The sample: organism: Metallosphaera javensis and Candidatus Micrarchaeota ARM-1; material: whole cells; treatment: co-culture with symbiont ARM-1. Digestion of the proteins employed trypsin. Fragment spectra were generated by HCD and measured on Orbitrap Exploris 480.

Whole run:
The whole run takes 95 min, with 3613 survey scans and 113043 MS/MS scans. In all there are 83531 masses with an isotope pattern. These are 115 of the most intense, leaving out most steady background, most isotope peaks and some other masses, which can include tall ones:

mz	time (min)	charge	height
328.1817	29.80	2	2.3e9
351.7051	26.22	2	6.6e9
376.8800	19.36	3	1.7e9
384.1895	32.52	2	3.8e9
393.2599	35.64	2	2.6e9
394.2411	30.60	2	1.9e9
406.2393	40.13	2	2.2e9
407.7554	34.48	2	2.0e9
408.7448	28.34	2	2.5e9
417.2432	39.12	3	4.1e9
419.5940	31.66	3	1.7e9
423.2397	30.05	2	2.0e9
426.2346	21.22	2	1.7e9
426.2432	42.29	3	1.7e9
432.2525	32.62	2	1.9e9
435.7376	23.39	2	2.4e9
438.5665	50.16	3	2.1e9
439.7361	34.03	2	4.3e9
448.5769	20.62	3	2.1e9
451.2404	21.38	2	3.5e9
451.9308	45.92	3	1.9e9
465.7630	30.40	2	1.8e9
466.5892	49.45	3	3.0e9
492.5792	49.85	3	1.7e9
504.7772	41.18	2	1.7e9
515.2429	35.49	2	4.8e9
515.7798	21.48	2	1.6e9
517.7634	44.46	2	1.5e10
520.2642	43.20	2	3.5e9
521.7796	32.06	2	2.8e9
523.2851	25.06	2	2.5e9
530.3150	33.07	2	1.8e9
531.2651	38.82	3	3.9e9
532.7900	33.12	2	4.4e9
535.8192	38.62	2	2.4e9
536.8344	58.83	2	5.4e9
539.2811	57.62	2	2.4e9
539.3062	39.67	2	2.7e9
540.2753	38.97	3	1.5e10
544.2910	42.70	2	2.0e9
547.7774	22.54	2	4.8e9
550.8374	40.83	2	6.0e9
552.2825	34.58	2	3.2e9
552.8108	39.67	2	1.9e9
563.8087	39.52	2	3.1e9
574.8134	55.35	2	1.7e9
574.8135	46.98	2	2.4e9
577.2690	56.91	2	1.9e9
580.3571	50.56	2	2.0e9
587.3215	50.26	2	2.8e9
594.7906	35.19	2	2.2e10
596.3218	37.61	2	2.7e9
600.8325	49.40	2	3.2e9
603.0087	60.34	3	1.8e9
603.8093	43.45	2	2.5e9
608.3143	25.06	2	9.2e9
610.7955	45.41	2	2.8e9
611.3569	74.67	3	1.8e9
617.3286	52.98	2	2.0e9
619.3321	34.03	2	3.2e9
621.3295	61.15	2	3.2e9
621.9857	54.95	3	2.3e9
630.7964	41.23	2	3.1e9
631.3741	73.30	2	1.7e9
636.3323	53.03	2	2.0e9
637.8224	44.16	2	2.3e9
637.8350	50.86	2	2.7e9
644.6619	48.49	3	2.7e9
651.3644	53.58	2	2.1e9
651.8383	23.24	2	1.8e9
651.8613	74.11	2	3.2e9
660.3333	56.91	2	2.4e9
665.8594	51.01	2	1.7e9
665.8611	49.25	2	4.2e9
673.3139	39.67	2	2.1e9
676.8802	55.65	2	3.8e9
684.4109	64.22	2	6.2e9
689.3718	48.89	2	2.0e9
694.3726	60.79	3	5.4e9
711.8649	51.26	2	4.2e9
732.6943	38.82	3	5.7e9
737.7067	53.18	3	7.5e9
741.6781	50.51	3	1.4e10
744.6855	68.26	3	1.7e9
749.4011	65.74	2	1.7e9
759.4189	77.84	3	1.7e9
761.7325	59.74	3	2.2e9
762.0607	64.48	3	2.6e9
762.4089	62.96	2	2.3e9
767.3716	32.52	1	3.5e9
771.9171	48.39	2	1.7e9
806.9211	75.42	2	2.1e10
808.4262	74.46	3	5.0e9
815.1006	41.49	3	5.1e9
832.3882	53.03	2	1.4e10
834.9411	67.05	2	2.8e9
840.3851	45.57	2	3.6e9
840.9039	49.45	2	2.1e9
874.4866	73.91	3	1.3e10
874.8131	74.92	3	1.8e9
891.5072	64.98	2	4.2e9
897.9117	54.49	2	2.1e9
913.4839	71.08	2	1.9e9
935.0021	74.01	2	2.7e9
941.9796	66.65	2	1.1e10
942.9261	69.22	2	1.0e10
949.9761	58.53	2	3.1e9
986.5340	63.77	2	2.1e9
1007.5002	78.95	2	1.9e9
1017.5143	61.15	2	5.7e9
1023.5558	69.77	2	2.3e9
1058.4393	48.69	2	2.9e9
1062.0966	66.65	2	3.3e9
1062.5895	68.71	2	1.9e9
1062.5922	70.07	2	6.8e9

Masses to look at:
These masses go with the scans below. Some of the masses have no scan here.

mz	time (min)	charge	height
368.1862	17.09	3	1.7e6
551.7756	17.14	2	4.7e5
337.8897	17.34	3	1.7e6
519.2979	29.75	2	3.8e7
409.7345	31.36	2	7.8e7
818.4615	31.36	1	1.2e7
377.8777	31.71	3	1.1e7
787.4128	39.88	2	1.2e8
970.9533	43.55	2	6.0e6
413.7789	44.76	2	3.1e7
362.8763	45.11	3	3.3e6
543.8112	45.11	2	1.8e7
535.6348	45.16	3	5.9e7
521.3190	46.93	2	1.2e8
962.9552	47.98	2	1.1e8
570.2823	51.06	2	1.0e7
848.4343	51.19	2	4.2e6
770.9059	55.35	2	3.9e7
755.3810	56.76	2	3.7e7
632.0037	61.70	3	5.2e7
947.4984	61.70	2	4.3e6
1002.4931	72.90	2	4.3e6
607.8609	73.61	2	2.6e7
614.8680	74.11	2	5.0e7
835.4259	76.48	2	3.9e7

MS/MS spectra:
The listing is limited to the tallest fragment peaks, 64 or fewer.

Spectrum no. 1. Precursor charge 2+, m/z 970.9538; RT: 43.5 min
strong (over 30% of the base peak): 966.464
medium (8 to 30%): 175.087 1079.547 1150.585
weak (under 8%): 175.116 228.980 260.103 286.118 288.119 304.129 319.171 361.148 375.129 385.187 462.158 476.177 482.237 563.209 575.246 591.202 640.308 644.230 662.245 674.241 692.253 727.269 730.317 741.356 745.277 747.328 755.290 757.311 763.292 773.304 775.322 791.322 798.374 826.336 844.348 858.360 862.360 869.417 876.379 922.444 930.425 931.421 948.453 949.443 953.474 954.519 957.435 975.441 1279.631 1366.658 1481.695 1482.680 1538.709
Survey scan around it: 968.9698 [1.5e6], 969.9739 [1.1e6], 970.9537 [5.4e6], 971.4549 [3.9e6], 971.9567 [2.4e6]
Rank 1: VTW[Oxidation]GDSEAIPAGTGTYGSR [70%]
Explained peaks: {"175.12": "y1 +R", "319.17": "y3 +GS", "482.24": "y4 +Y", "640.31": "y6 +GT", "741.36": "y7 +T", "798.37": "y8 +G", "869.42": "y9 +A", "966.46": "y10 +P", "1079.55": "y11 +I", "1150.59": "y12 +A", "1279.63": "y13 +E", "1366.66": "y14 +S", "1481.70": "y15 +D", "1538.71": "y16 +G", "575.25": "b5", "791.32": "b7 +SE", "862.36": "b8 +A", "975.44": "b9 +I", "948.45": "y10-H2O", "949.44": "y10-NH3", "385.19": "b3-H2O", "773.30": "b7-H2O", "844.35": "b8-H2O", "957.44": "b9-H2O", "260.10": "int(W[Oxidation]G)", "286.12": "int(TW[Oxidation]-H2O)", "288.12": "int(SEA)", "304.13": "int(TW[Oxidation])", "361.15": "int(TW[Oxidation]G)", "375.13": "int(W[Oxidation]GD)", "476.18": "int(TW[Oxidation]GD)"}

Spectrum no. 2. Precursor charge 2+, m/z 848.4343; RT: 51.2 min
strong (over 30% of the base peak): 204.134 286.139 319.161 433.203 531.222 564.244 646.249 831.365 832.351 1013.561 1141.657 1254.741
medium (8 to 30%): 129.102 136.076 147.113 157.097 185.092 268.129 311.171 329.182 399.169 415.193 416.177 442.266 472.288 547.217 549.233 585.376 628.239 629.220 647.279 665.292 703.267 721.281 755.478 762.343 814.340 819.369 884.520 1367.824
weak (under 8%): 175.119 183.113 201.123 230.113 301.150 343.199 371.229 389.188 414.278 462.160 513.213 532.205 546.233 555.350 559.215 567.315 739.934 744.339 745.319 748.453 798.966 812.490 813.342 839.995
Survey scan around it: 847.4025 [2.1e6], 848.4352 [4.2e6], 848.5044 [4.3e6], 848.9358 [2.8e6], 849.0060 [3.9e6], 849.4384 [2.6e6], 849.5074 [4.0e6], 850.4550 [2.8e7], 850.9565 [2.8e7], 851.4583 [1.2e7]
Rank 1: LGDIVEM[Oxidation]NAGITYVGK [90%]
Explained peaks: {"147.11": "y1 +K", "204.13": "y2 +G", "567.32": "y5 +TYV", "286.14": "b3 +LGD", "129.10": "y1-H2O", "268.13": "b3-H2O", "136.08": "Y immonium"}
Probable co-eluting peptide: VTQILKEEGILPLSR (2+, m/z 848.50): y1 175.12, b2 201.12, b3 329.18, b4 442.27, y4 472.29, b5 555.35, y5 585.38, y7 755.48, b7 812.49, y8 884.52, y9 1013.56, y10 1141.66, y11 1254.74, y12 1367.82

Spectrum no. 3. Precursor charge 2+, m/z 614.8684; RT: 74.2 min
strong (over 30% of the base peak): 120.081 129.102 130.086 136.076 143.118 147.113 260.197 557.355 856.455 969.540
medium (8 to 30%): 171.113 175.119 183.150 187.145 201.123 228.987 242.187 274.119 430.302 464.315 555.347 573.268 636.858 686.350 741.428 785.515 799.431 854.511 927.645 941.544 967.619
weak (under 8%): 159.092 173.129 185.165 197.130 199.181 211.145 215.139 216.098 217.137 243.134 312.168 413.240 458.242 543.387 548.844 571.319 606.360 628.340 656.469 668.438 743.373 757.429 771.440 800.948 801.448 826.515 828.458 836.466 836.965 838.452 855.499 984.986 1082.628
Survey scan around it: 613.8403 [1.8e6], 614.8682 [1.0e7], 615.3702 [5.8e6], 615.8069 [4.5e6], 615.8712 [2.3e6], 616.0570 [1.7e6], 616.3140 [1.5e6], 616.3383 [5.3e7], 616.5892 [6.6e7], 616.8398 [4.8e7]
Rank 1: DWK[Methyl]ELLGILK [90%]
Explained peaks: {"147.11": "y1 +K", "260.20": "y2 +L", "430.30": "y4 +GI", "543.39": "y5 +L", "656.47": "y6 +L", "785.52": "y7 +E", "464.32": "y8^2 +K[Methyl]", "557.36": "y9^2 +W", "573.27": "b4", "686.35": "b5 +L", "799.43": "b6 +L", "856.46": "b7 +G", "969.54": "b8 +I", "1082.63": "b9 +L", "129.10": "y1-H2O", "130.09": "y1-NH3", "242.19": "y2-H2O", "548.84": "y9-NH3^2", "838.45": "b7-H2O", "274.12": "a2", "771.44": "a6", "828.46": "a7", "941.54": "a8", "606.36": "precursor-NH3^2", "143.12": "int(LG-CO)", "171.11": "int(LG)", "215.14": "int(EL-CO)", "243.13": "int(EL)", "413.24": "int(ELLG)", "458.24": "int(WK[Methyl]E)", "571.32": "int(WK[Methyl]EL)", "159.09": "W immonium"}

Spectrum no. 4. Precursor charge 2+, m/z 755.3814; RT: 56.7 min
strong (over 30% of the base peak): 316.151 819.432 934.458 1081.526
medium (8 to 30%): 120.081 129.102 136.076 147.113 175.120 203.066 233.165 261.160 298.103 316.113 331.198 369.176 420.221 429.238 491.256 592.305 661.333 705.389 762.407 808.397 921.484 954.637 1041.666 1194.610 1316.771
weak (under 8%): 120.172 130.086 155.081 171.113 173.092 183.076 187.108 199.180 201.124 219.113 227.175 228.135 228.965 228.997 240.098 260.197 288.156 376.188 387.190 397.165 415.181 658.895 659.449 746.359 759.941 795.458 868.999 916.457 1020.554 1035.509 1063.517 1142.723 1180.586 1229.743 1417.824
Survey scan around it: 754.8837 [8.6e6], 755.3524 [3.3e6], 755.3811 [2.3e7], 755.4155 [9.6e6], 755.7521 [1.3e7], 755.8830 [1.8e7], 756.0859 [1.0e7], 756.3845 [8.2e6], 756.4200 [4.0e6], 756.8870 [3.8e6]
Rank 1: LGGTC[Carbamidomethyl]VLFGC[Carbamidomethyl]IPSK via the M+1 peak [90%]
Explained peaks: {"147.11": "y1 +K", "331.20": "y3 +PS", "661.33": "y6 +GC[Carbamidomethyl]I", "808.40": "y7 +F", "921.48": "y8 +L", "1020.55": "y9 +V", "1180.59": "y10 +C[Carbamidomethyl]", "171.11": "b2 +LG", "228.14": "b3 +G", "129.10": "y1-H2O", "130.09": "y1-NH3", "120.08": "F immonium"}

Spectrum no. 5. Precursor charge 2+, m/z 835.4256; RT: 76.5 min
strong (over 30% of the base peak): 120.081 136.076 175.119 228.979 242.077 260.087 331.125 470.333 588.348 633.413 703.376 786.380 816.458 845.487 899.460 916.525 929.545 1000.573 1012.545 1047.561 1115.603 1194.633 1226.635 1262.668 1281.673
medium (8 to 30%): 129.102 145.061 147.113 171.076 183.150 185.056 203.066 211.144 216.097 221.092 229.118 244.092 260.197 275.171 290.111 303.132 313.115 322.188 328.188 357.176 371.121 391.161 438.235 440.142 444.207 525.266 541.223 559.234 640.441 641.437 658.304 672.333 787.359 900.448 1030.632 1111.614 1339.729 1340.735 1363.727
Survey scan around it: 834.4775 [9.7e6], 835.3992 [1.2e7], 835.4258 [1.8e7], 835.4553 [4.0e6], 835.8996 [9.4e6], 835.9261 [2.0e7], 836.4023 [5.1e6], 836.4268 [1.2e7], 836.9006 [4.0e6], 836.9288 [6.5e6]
Rank 1: DSGALDVLINFSYGAK [99%]
Explained peaks: {"147.11": "y1 +K", "275.17": "y3 +GA", "438.24": "y4 +Y", "525.27": "y5 +S", "672.33": "y6 +F", "786.38": "y7 +N", "899.46": "y8 +I", "1012.55": "y9 +L", "1111.61": "y10 +V", "1226.64": "y11 +D", "1339.73": "y12 +L", "203.07": "b2 +DS", "260.09": "b3 +G", "331.13": "b4 +A", "444.21": "b5 +L", "559.23": "b6 +D", "658.30": "b7 +V", "129.10": "y1-H2O", "185.06": "b2-H2O", "242.08": "b3-H2O", "313.12": "b4-H2O", "541.22": "b6-H2O", "303.13": "a4", "145.06": "int(SG)", "216.10": "int(SGA)", "221.09": "int(YG)", "229.12": "int(LD)", "328.19": "int(LDV)", "357.18": "int(GALD)", "120.08": "F immonium", "136.08": "Y immonium", "1340.74": "y12+i"}
Probable co-eluting peptide: EDGSSFMAPDVLVFR (2+, m/z 835.40): y1 175.12, y2 322.19, y7 845.49, y8 916.53, y9 1047.56, y10 1194.63, y11 1281.67

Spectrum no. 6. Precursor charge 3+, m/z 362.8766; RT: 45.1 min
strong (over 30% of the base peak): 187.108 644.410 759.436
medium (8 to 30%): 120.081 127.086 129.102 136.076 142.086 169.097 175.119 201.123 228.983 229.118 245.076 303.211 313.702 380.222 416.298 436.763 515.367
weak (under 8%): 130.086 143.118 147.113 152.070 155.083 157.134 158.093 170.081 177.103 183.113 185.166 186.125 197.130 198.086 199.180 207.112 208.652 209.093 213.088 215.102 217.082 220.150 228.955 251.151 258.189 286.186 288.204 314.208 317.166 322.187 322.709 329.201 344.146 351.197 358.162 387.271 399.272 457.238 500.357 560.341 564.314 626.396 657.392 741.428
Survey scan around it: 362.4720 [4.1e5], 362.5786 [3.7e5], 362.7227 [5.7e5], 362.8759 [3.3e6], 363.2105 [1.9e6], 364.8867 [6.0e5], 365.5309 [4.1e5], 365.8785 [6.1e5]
Rank 1: DVLDEVIKR [99%]
Explained peaks: {"175.12": "y1 +R", "303.21": "y2 +K", "416.30": "y3 +I", "208.65": "y3^2", "515.37": "y4 +V", "258.19": "y4^2", "644.41": "y5 +E", "322.71": "y5^2", "759.44": "y6 +D", "380.22": "y6^2", "436.76": "y7^2 +L", "215.10": "b2 +DV", "158.09": "y1-NH3", "286.19": "y2-NH3", "399.27": "y3-NH3", "626.40": "y5-H2O", "313.70": "y5-H2O^2", "741.43": "y6-H2O", "187.11": "a2", "201.12": "int(LD-CO)", "217.08": "int(DE-CO)", "229.12": "int(LD)", "245.08": "int(DE)", "344.15": "int(DEV)", "358.16": "int(LDE)"}

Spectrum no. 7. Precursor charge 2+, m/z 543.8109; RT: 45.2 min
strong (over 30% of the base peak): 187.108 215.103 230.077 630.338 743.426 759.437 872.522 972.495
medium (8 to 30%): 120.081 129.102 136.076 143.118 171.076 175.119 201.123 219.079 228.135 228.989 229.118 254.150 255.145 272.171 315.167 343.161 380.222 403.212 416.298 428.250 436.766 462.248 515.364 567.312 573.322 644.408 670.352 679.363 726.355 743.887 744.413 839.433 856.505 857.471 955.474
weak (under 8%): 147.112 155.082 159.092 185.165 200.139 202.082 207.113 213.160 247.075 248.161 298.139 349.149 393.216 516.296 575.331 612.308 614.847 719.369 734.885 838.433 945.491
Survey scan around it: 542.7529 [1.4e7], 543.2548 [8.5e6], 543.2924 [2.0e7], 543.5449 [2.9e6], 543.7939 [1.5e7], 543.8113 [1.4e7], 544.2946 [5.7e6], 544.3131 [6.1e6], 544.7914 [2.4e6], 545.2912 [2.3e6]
The same neutral mass as scan 6, at another charge and at about the same time. Shared peaks include scan 6's b2, y1, y3, y4, y5, y6, y6^2 and y7^2.
Rank 1: DVLDEVIKR [99%]
Explained peaks: {"175.12": "y1 +R", "416.30": "y3 +IK", "515.36": "y4 +V", "644.41": "y5 +E", "759.44": "y6 +D", "380.22": "y6^2", "872.52": "y7 +L", "436.77": "y7^2", "215.10": "b2 +DV", "428.25": "y7-NH3^2", "187.11": "a2"}

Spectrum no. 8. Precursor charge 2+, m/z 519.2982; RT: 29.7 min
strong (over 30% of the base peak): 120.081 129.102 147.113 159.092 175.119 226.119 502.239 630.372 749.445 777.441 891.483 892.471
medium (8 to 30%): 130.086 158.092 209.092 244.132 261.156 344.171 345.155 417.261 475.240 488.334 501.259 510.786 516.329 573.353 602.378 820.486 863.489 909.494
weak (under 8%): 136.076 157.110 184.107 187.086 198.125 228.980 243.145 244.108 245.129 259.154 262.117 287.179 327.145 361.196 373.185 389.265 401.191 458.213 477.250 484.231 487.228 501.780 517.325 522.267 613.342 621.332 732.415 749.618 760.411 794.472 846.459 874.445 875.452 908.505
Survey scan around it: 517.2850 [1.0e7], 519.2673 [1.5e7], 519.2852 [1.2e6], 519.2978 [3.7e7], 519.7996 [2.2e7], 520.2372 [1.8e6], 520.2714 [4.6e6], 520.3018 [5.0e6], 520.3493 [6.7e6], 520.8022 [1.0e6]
Rank 1: RFIVGGFNK [99%]
Explained peaks: {"147.11": "y1 +K", "261.16": "y2 +N", "522.27": "y5 +GGF", "621.33": "y6 +V", "417.26": "b3 +RFI", "516.33": "b4 +V", "573.35": "b5 +G", "287.18": "b5^2", "630.37": "b6 +G", "777.44": "b7 +F", "891.48": "b8 +N", "129.10": "y1-H2O", "130.09": "y1-NH3", "243.15": "y2-H2O", "244.13": "y2-NH3", "613.34": "b6-NH3", "760.41": "b7-NH3", "389.27": "a3", "488.33": "a4", "602.38": "a6", "749.45": "a7", "863.49": "a8", "510.79": "precursor-NH3^2", "262.12": "int(GGF)", "120.08": "F immonium"}

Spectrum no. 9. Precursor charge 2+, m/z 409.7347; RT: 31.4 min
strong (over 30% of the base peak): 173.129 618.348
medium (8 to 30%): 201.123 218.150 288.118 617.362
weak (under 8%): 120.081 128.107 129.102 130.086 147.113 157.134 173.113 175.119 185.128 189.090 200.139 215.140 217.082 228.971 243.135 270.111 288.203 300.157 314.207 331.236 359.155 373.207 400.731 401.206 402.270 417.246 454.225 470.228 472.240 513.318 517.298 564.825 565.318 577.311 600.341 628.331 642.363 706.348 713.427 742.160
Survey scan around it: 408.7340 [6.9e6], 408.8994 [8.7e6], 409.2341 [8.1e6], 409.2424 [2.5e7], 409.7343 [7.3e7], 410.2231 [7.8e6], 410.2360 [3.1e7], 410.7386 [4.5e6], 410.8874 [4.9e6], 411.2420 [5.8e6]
Rank 1: SLTDALAK [95%]
Explained peaks: {"147.11": "y1 +K", "218.15": "y2 +A", "331.24": "y3 +L", "402.27": "y4 +A", "517.30": "y5 +D", "618.35": "y6 +T", "201.12": "b2 +SL", "129.10": "y1-H2O", "130.09": "y1-NH3", "200.14": "y2-H2O", "314.21": "y3-NH3", "600.34": "y6-H2O", "470.23": "b5-H2O", "173.13": "a2", "400.73": "precursor-H2O^2", "157.13": "int(AL-CO)", "185.13": "int(AL)", "215.14": "int(LT)", "217.08": "int(TD)", "288.12": "int(TDA)", "300.16": "int(DAL)", "401.21": "int(LTDA)"}

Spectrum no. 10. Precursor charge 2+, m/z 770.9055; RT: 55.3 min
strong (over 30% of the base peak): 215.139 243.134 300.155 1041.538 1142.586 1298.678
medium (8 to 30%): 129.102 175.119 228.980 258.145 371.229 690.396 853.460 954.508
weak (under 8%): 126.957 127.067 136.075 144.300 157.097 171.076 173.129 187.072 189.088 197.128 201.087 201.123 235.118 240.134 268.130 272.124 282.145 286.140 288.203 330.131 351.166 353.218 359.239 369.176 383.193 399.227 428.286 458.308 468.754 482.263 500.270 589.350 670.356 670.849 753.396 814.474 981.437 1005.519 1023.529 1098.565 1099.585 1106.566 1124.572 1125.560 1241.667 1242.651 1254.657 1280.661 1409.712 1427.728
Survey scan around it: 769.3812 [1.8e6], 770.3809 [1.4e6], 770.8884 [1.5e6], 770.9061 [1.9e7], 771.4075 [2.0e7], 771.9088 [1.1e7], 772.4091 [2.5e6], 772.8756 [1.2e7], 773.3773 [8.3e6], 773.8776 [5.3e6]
Rank 1: LEGVTSTYTMVALR [99%]
Explained peaks: {"175.12": "y1 +R", "288.20": "y2 +L", "359.24": "y3 +A", "458.31": "y4 +V", "589.35": "y5 +M", "690.40": "y6 +T", "853.46": "y7 +Y", "954.51": "y8 +T", "1041.54": "y9 +S", "1142.59": "y10 +T", "1298.68": "y12 +GV", "1427.73": "y13 +E", "243.13": "b2 +LE", "300.16": "b3 +G", "399.23": "b4 +V", "500.27": "b5 +T", "468.75": "y8-H2O^2", "1023.53": "y9-H2O", "1124.57": "y10-H2O", "1125.56": "y10-NH3", "1280.66": "y12-H2O", "1409.71": "y13-H2O", "282.15": "b3-H2O", "482.26": "b5-H2O", "215.14": "a2", "371.23": "a4", "129.10": "int(GV-CO)", "157.10": "int(GV)", "171.08": "int(TS-H2O)", "173.13": "int(VT-CO)", "187.07": "int(EG)", "189.09": "int(TS)", "201.12": "int(VT)", "240.13": "int(GVT-H2O)", "258.15": "int(GVT)", "268.13": "int(EGV-H2O)", "286.14": "int(EGV)", "136.08": "Y immonium"}

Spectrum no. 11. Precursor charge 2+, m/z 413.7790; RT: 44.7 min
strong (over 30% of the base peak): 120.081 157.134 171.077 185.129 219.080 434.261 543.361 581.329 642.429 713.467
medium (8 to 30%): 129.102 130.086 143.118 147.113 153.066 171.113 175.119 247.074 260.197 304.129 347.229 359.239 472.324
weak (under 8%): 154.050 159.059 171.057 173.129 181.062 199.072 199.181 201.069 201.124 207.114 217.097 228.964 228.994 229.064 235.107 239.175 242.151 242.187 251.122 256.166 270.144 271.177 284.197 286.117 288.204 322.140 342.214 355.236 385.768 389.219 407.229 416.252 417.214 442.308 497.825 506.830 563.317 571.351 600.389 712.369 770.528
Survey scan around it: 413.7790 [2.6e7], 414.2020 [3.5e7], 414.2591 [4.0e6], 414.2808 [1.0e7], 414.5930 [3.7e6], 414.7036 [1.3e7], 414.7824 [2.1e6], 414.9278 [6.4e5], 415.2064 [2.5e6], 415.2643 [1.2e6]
Rank 1: IAVALALR [99%]
Explained peaks: {"175.12": "y1 +R", "288.20": "y2 +L", "359.24": "y3 +A", "472.32": "y4 +L", "543.36": "y5 +A", "642.43": "y6 +V", "713.47": "y7 +A", "185.13": "b2 +IA", "284.20": "b3 +V", "355.24": "b4 +A", "271.18": "y2-NH3", "342.21": "y3-NH3", "157.13": "a2", "242.15": "int(AVA)", "256.17": "int(ALA)"}

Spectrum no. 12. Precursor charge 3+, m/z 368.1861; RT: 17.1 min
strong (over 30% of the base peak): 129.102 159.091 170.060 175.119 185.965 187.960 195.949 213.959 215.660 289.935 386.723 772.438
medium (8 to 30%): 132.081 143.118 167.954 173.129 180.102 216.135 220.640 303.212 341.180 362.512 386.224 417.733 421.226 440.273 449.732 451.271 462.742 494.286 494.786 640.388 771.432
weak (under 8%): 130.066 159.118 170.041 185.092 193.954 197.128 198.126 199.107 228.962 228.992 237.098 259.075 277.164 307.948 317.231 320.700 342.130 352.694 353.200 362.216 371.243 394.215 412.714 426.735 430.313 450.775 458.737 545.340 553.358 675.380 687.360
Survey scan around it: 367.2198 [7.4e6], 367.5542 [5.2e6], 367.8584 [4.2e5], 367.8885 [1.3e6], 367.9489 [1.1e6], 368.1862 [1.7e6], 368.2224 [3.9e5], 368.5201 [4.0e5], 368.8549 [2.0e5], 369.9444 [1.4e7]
Rank 1: WEM[Oxidation]SLHKR [99%]
Explained peaks: {"175.12": "y1 +R", "303.21": "y2 +K", "440.27": "y3 +H", "220.64": "y3^2", "553.36": "y4 +L", "640.39": "y5 +S", "320.70": "y5^2", "394.22": "y6^2 +M[Oxidation]", "458.74": "y7^2 +E", "362.22": "y6-CH4SO^2", "426.74": "y7-CH4SO^2", "449.73": "y7-H2O^2", "362.51": "precursor-NH3^3", "159.09": "W immonium"}

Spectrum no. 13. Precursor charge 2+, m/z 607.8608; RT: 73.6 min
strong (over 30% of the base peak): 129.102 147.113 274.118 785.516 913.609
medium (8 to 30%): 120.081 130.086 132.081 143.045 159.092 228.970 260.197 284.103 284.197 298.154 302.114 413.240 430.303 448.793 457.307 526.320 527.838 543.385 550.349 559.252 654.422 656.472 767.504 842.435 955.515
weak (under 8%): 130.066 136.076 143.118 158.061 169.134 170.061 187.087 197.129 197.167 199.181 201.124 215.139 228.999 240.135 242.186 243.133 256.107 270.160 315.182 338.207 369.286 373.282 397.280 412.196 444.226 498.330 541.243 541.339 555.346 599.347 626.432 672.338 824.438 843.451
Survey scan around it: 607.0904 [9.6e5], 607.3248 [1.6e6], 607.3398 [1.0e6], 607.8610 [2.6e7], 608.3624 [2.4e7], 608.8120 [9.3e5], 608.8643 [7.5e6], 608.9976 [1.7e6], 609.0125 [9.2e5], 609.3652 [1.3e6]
Against scan 3, the neutral mass is about 14.02 Da lighter. Shared peaks include that scan's y1, y2, y4, y5, y6 and y7. Moved by the same mass, divided by the ion's charge: that scan's b4 to 559.25, b5 to 672.34, b7 to 842.44, y8^2 to 457.31, y9^2 to 550.35.
Rank 1: DWKELLGILK [99%]
Explained peaks: {"147.11": "y1 +K", "260.20": "y2 +L", "373.28": "y3 +I", "430.30": "y4 +G", "543.39": "y5 +L", "656.47": "y6 +L", "785.52": "y7 +E", "913.61": "y8 +K", "457.31": "y8^2", "550.35": "y9^2 +W", "302.11": "b2 +DW", "559.25": "b4 +KE", "672.34": "b5 +L", "842.44": "b7 +LG", "129.10": "y1-H2O", "130.09": "y1-NH3", "242.19": "y2-H2O", "767.50": "y7-H2O", "448.79": "y8-NH3^2", "541.34": "y9-H2O^2", "284.10": "b2-H2O", "412.20": "b3-H2O", "541.24": "b4-H2O", "824.44": "b7-H2O", "274.12": "a2", "599.35": "precursor-NH3^2", "215.14": "int(EL-CO)", "243.13": "int(EL)", "284.20": "int(LLG)", "315.18": "int(WK)", "397.28": "int(LLGI)", "413.24": "int(ELLG)", "444.23": "int(WKE)", "159.09": "W immonium"}

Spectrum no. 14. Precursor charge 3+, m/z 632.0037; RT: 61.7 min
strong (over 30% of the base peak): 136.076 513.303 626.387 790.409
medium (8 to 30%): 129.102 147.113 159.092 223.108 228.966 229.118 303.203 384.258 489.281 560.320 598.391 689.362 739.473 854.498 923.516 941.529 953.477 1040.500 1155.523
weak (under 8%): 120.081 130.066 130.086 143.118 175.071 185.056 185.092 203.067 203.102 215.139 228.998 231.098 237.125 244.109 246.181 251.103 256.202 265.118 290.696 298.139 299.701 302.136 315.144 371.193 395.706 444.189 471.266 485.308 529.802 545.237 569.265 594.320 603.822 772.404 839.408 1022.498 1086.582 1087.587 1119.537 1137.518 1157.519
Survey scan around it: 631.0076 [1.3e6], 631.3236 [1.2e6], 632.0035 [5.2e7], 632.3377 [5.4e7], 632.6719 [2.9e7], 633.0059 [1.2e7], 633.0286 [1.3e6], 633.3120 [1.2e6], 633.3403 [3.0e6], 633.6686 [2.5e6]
Rank 1: K[Methyl]LQEILDSYTEAWGVK [90%]
Explained peaks: {"147.11": "y1 +K", "246.18": "y2 +V", "303.20": "y3 +G", "489.28": "y4 +W", "560.32": "y5 +A", "689.36": "y6 +E", "790.41": "y7 +T", "395.71": "y7^2", "953.48": "y8 +Y", "1040.50": "y9 +S", "1155.52": "y10 +D", "256.20": "b2 +K[Methyl]L", "384.26": "b3 +Q", "513.30": "b4 +E", "626.39": "b5 +I", "739.47": "b6 +L", "854.50": "b7 +D", "941.53": "b8 +S", "471.27": "b8^2", "129.10": "y1-H2O", "130.09": "y1-NH3", "772.40": "y7-H2O", "1022.50": "y9-H2O", "1137.52": "y10-H2O", "569.27": "y10-H2O^2", "923.52": "b8-H2O", "1086.58": "b9-H2O", "594.32": "b10-H2O^2", "485.31": "a4", "598.39": "a5", "175.07": "int(DS-CO)", "185.06": "int(DS-H2O)", "203.07": "int(DS)", "203.10": "int(TE-CO)", "223.11": "int(SY-CO)", "229.12": "int(LD)", "231.10": "int(TE)", "237.13": "int(YT-CO)", "244.11": "int(WG)", "251.10": "int(SY)", "265.12": "int(YT)", "302.14": "int(TEA)", "315.14": "int(AWG)", "371.19": "int(LQE)", "444.19": "int(EAWG)", "136.08": "Y immonium", "159.09": "W immonium", "1087.59": "b9-H2O+i"}

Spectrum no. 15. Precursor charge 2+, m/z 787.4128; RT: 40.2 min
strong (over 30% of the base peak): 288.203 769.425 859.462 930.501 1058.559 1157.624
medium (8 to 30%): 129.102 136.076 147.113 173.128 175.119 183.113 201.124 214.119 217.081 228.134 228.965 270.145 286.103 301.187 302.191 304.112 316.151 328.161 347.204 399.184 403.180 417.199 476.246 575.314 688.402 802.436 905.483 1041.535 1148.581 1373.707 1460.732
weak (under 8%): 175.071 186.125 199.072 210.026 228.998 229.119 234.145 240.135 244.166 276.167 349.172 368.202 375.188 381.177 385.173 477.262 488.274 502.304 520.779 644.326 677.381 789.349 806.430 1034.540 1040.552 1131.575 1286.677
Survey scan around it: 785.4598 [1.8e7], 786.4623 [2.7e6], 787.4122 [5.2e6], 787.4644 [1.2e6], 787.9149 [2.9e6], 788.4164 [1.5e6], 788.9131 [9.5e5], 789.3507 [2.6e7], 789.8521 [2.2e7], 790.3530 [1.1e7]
Rank 1: ISSEVQAGNLVEATR [99%]
Explained peaks: {"175.12": "y1 +R", "276.17": "y2 +T", "347.20": "y3 +A", "476.25": "y4 +E", "575.31": "y5 +V", "688.40": "y6 +L", "802.44": "y7 +N", "859.46": "y8 +G", "930.50": "y9 +A", "1058.56": "y10 +Q", "1157.62": "y11 +V", "1286.68": "y12 +E", "1373.71": "y13 +S", "1460.73": "y14 +S", "201.12": "b2 +IS", "417.20": "b4 +SE", "644.33": "b6 +VQ", "1040.55": "y10-H2O", "1041.54": "y10-NH3", "520.78": "y10-H2O^2", "183.11": "b2-H2O", "270.15": "b3-H2O", "399.18": "b4-H2O", "173.13": "a2", "175.07": "int(SS)", "199.07": "int(SE-H2O)", "217.08": "int(SE)", "228.13": "int(VQ)", "229.12": "int(EV)", "286.10": "int(SSE-H2O)", "304.11": "int(SSE)", "316.15": "int(SEV)", "403.18": "int(SSEV)"}

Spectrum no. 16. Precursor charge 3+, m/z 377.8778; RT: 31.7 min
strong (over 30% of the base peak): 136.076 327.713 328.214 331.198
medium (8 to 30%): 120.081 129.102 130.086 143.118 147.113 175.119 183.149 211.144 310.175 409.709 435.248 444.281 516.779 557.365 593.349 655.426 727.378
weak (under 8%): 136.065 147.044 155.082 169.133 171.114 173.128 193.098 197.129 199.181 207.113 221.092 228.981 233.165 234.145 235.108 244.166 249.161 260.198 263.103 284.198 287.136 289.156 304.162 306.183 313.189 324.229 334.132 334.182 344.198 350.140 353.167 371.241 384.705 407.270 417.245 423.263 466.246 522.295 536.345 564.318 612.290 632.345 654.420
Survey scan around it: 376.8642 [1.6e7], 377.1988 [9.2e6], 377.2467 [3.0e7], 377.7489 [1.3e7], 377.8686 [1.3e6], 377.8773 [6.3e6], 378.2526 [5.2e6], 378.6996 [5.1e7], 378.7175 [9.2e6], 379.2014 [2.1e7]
Rank 1: no reliable match

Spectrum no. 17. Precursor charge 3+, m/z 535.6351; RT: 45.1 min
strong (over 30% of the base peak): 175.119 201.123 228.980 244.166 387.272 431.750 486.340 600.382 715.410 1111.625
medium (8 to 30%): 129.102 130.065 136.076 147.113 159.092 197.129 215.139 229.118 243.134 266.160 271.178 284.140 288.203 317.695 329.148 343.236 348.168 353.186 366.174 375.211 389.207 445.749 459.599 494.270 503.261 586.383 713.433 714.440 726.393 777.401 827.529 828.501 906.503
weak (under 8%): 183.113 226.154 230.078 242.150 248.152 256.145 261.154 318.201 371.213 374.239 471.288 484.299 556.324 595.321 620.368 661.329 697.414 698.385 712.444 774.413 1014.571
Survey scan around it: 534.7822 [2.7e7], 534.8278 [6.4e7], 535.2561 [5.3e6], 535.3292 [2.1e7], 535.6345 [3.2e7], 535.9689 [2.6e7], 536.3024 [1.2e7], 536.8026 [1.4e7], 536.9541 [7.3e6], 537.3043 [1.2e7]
Rank 1: DLHKPWIDNVVIR [99%]
Explained peaks: {"175.12": "y1 +R", "288.20": "y2 +I", "387.27": "y3 +V", "486.34": "y4 +V", "600.38": "y5 +N", "715.41": "y6 +D", "828.50": "y7 +I", "1014.57": "y8 +W", "1111.63": "y9 +P", "556.32": "y9^2", "620.37": "y10^2 +K", "459.60": "y11^3 +H", "229.12": "b2 +DL", "366.17": "b3 +H", "494.27": "b4 +K", "777.40": "b6 +PW", "389.21": "b6^2", "445.75": "b7^2 +I", "503.26": "b8^2 +D", "271.18": "y2-NH3", "698.39": "y6-NH3", "348.17": "b3-H2O", "201.12": "a2", "226.15": "int(KP)", "230.08": "int(DN)", "256.15": "int(PW-CO)", "266.16": "int(HK)", "284.14": "int(PW)", "329.15": "int(DNV)", "159.09": "W immonium"}

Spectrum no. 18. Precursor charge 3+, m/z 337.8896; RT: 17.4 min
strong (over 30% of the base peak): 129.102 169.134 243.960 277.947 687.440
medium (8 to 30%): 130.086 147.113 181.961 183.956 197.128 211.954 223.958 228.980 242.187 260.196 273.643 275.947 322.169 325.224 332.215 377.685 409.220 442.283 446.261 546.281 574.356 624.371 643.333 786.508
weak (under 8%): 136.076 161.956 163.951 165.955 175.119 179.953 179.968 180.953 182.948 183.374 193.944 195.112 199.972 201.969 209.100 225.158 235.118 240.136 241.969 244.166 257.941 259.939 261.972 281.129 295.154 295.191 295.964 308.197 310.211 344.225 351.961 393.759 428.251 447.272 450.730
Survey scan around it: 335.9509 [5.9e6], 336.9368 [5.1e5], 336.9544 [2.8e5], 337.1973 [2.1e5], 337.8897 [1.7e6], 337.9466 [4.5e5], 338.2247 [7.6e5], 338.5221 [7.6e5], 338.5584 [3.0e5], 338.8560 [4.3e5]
Rank 1: no peptide assigned

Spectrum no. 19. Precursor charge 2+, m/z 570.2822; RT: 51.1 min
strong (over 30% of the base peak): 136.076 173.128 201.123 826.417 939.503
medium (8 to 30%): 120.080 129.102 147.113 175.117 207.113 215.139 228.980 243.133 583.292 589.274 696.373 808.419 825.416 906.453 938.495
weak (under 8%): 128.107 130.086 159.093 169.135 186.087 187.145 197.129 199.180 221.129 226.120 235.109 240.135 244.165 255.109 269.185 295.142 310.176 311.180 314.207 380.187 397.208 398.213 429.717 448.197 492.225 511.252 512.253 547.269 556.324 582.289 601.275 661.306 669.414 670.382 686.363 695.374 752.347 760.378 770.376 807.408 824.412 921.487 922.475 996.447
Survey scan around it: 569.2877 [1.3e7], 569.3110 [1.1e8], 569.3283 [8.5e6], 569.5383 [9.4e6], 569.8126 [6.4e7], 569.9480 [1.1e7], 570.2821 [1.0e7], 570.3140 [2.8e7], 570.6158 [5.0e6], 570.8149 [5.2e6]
Rank 1: no peptide assigned

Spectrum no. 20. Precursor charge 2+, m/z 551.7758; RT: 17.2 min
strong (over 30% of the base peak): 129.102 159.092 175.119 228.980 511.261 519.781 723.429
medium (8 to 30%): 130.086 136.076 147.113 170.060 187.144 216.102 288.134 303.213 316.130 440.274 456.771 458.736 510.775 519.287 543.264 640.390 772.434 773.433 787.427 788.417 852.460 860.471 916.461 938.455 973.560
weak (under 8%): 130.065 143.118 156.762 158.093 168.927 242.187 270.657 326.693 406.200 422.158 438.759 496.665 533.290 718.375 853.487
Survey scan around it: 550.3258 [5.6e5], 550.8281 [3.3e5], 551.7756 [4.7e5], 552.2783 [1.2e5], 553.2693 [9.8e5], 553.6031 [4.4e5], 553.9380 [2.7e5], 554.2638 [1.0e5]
Same neutral mass as scan 12, in a different charge state and at about the same time. Recurring here: scan 12's y1, y2, y3, y5 and y7^2.
Rank 1: WEM[Oxidation]SLHKR [99%]
Explained peaks: {"175.12": "y1 +R", "303.21": "y2 +K", "440.27": "y3 +H", "640.39": "y5 +SL", "787.43": "y6 +M[Oxidation]", "916.46": "y7 +E", "458.74": "y7^2", "316.13": "b2 +WE", "158.09": "y1-NH3", "723.43": "y6-CH4SO", "288.13": "a2", "519.78": "precursor-CH4SO^2", "543.26": "precursor-NH3^2", "159.09": "W immonium"}

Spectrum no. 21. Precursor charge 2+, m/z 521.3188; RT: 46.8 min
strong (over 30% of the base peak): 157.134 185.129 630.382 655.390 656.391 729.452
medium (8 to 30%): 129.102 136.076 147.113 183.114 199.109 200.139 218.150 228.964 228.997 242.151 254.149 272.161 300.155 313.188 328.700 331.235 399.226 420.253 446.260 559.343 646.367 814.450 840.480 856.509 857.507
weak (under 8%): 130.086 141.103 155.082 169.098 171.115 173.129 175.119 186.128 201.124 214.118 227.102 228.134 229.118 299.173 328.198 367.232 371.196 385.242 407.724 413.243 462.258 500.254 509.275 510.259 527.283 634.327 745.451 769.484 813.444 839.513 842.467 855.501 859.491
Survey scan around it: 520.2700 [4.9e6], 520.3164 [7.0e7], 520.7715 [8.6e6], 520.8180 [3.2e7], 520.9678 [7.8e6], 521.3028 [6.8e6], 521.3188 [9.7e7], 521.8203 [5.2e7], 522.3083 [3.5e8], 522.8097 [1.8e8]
Rank 1: ALQVAIDIAK [99%]
Explained peaks: {"147.11": "y1 +K", "218.15": "y2 +A", "331.24": "y3 +I", "446.26": "y4 +D", "559.34": "y5 +I", "630.38": "y6 +A", "729.45": "y7 +V", "857.51": "y8 +Q", "185.13": "b2 +AL", "313.19": "b3 +Q", "129.10": "y1-H2O", "130.09": "y1-NH3", "200.14": "y2-H2O", "201.12": "y2-NH3", "840.48": "y8-NH3", "420.25": "y8-H2O^2", "157.13": "a2", "171.12": "int(VA)", "228.13": "int(QV)", "229.12": "int(ID)", "242.15": "int(LQ)", "299.17": "int(QVA)", "300.16": "int(AID)", "399.23": "int(VAID)", "413.24": "int(AIDI)"}

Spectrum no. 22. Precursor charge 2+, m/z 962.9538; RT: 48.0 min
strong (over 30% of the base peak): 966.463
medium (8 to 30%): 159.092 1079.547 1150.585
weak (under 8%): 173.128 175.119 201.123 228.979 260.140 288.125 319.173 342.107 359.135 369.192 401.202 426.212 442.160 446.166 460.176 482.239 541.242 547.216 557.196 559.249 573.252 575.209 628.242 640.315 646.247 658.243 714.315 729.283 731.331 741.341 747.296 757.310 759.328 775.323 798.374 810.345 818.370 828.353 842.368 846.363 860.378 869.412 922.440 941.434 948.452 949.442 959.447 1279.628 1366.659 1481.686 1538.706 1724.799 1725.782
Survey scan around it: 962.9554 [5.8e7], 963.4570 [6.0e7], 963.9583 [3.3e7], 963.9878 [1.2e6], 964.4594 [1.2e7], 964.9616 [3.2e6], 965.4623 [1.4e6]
Rank 1: VTWGDSEAIPAGTGTYGSR [99%]
Explained peaks: {"175.12": "y1 +R", "319.17": "y3 +GS", "482.24": "y4 +Y", "798.37": "y8", "869.41": "y9 +A", "966.46": "y10 +P", "1079.55": "y11 +I", "1150.59": "y12 +A", "1279.63": "y13 +E", "1366.66": "y14 +S", "1481.69": "y15 +D", "1538.71": "y16 +G", "1724.80": "y17 +W", "201.12": "b2 +VT", "559.25": "b5 +WGD", "775.32": "b7 +SE", "846.36": "b8 +A", "959.45": "b9 +I", "948.45": "y10-H2O", "949.44": "y10-NH3", "369.19": "b3-H2O", "426.21": "b4-H2O", "541.24": "b5-H2O", "757.31": "b7-H2O", "828.35": "b8-H2O", "941.43": "b9-H2O", "173.13": "a2", "818.37": "a8", "359.14": "int(WGD)", "401.20": "int(SEAI)", "446.17": "int(WGDS)", "159.09": "W immonium"}

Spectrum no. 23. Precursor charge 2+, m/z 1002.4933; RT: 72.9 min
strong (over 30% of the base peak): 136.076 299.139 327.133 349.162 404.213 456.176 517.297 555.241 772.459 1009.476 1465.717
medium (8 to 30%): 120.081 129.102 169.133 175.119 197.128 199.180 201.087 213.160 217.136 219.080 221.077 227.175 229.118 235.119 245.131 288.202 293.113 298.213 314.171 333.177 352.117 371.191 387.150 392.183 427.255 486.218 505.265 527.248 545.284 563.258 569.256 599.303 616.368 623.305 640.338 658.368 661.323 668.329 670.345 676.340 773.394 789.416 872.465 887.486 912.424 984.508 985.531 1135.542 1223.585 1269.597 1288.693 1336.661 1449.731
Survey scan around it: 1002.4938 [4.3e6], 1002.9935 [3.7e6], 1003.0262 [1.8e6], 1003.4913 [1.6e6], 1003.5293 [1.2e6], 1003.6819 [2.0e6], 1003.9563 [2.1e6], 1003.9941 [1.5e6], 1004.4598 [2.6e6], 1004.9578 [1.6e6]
Rank 1: YYEVILVDPHNPVIMSD [99%]
Explained peaks: {"221.08": "y2 +SD", "352.12": "y3 +M", "661.32": "y6 +PVI", "912.42": "y8 +HN", "1009.48": "y9 +P", "1336.66": "y12 +LVD", "1449.73": "y13 +I", "327.13": "b2 +YY", "456.18": "b3 +E", "555.24": "b4 +V", "668.33": "b5 +I", "299.14": "a2", "527.25": "a4", "640.34": "a5", "349.16": "int(PHN)", "392.18": "int(YEV)", "505.27": "int(YEVI)", "545.28": "int(PHNPV)", "658.37": "int(PHNPVI)", "136.08": "Y immonium"}

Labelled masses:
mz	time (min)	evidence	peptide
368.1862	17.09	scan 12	WEM[Oxidation]SLHKR
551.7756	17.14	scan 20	WEM[Oxidation]SLHKR
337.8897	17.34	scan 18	no label
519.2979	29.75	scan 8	RFIVGGFNK
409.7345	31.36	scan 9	SLTDALAK
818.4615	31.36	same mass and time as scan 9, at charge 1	SLTDALAK
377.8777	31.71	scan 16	no label
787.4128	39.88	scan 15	ISSEVQAGNLVEATR
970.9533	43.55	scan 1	VTW[Oxidation]GDSEAIPAGTGTYGSR (uncertain)
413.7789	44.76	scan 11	IAVALALR
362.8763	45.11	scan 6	DVLDEVIKR
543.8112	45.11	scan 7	DVLDEVIKR
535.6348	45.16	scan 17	DLHKPWIDNVVIR
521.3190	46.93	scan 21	ALQVAIDIAK
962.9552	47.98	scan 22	VTWGDSEAIPAGTGTYGSR
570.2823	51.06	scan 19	no label
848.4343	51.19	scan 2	LGDIVEM[Oxidation]NAGITYVGK
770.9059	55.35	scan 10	LEGVTSTYTMVALR
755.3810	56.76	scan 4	LGGTC[Carbamidomethyl]VLFGC[Carbamidomethyl]IPSK via the M+1 peak
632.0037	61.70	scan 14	K[Methyl]LQEILDSYTEAWGVK
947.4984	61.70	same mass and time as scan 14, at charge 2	K[Methyl]LQEILDSYTEAWGVK
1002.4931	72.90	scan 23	YYEVILVDPHNPVIMSD
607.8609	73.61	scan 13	DWKELLGILK
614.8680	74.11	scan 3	DWK[Methyl]ELLGILK
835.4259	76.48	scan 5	DSGALDVLINFSYGAK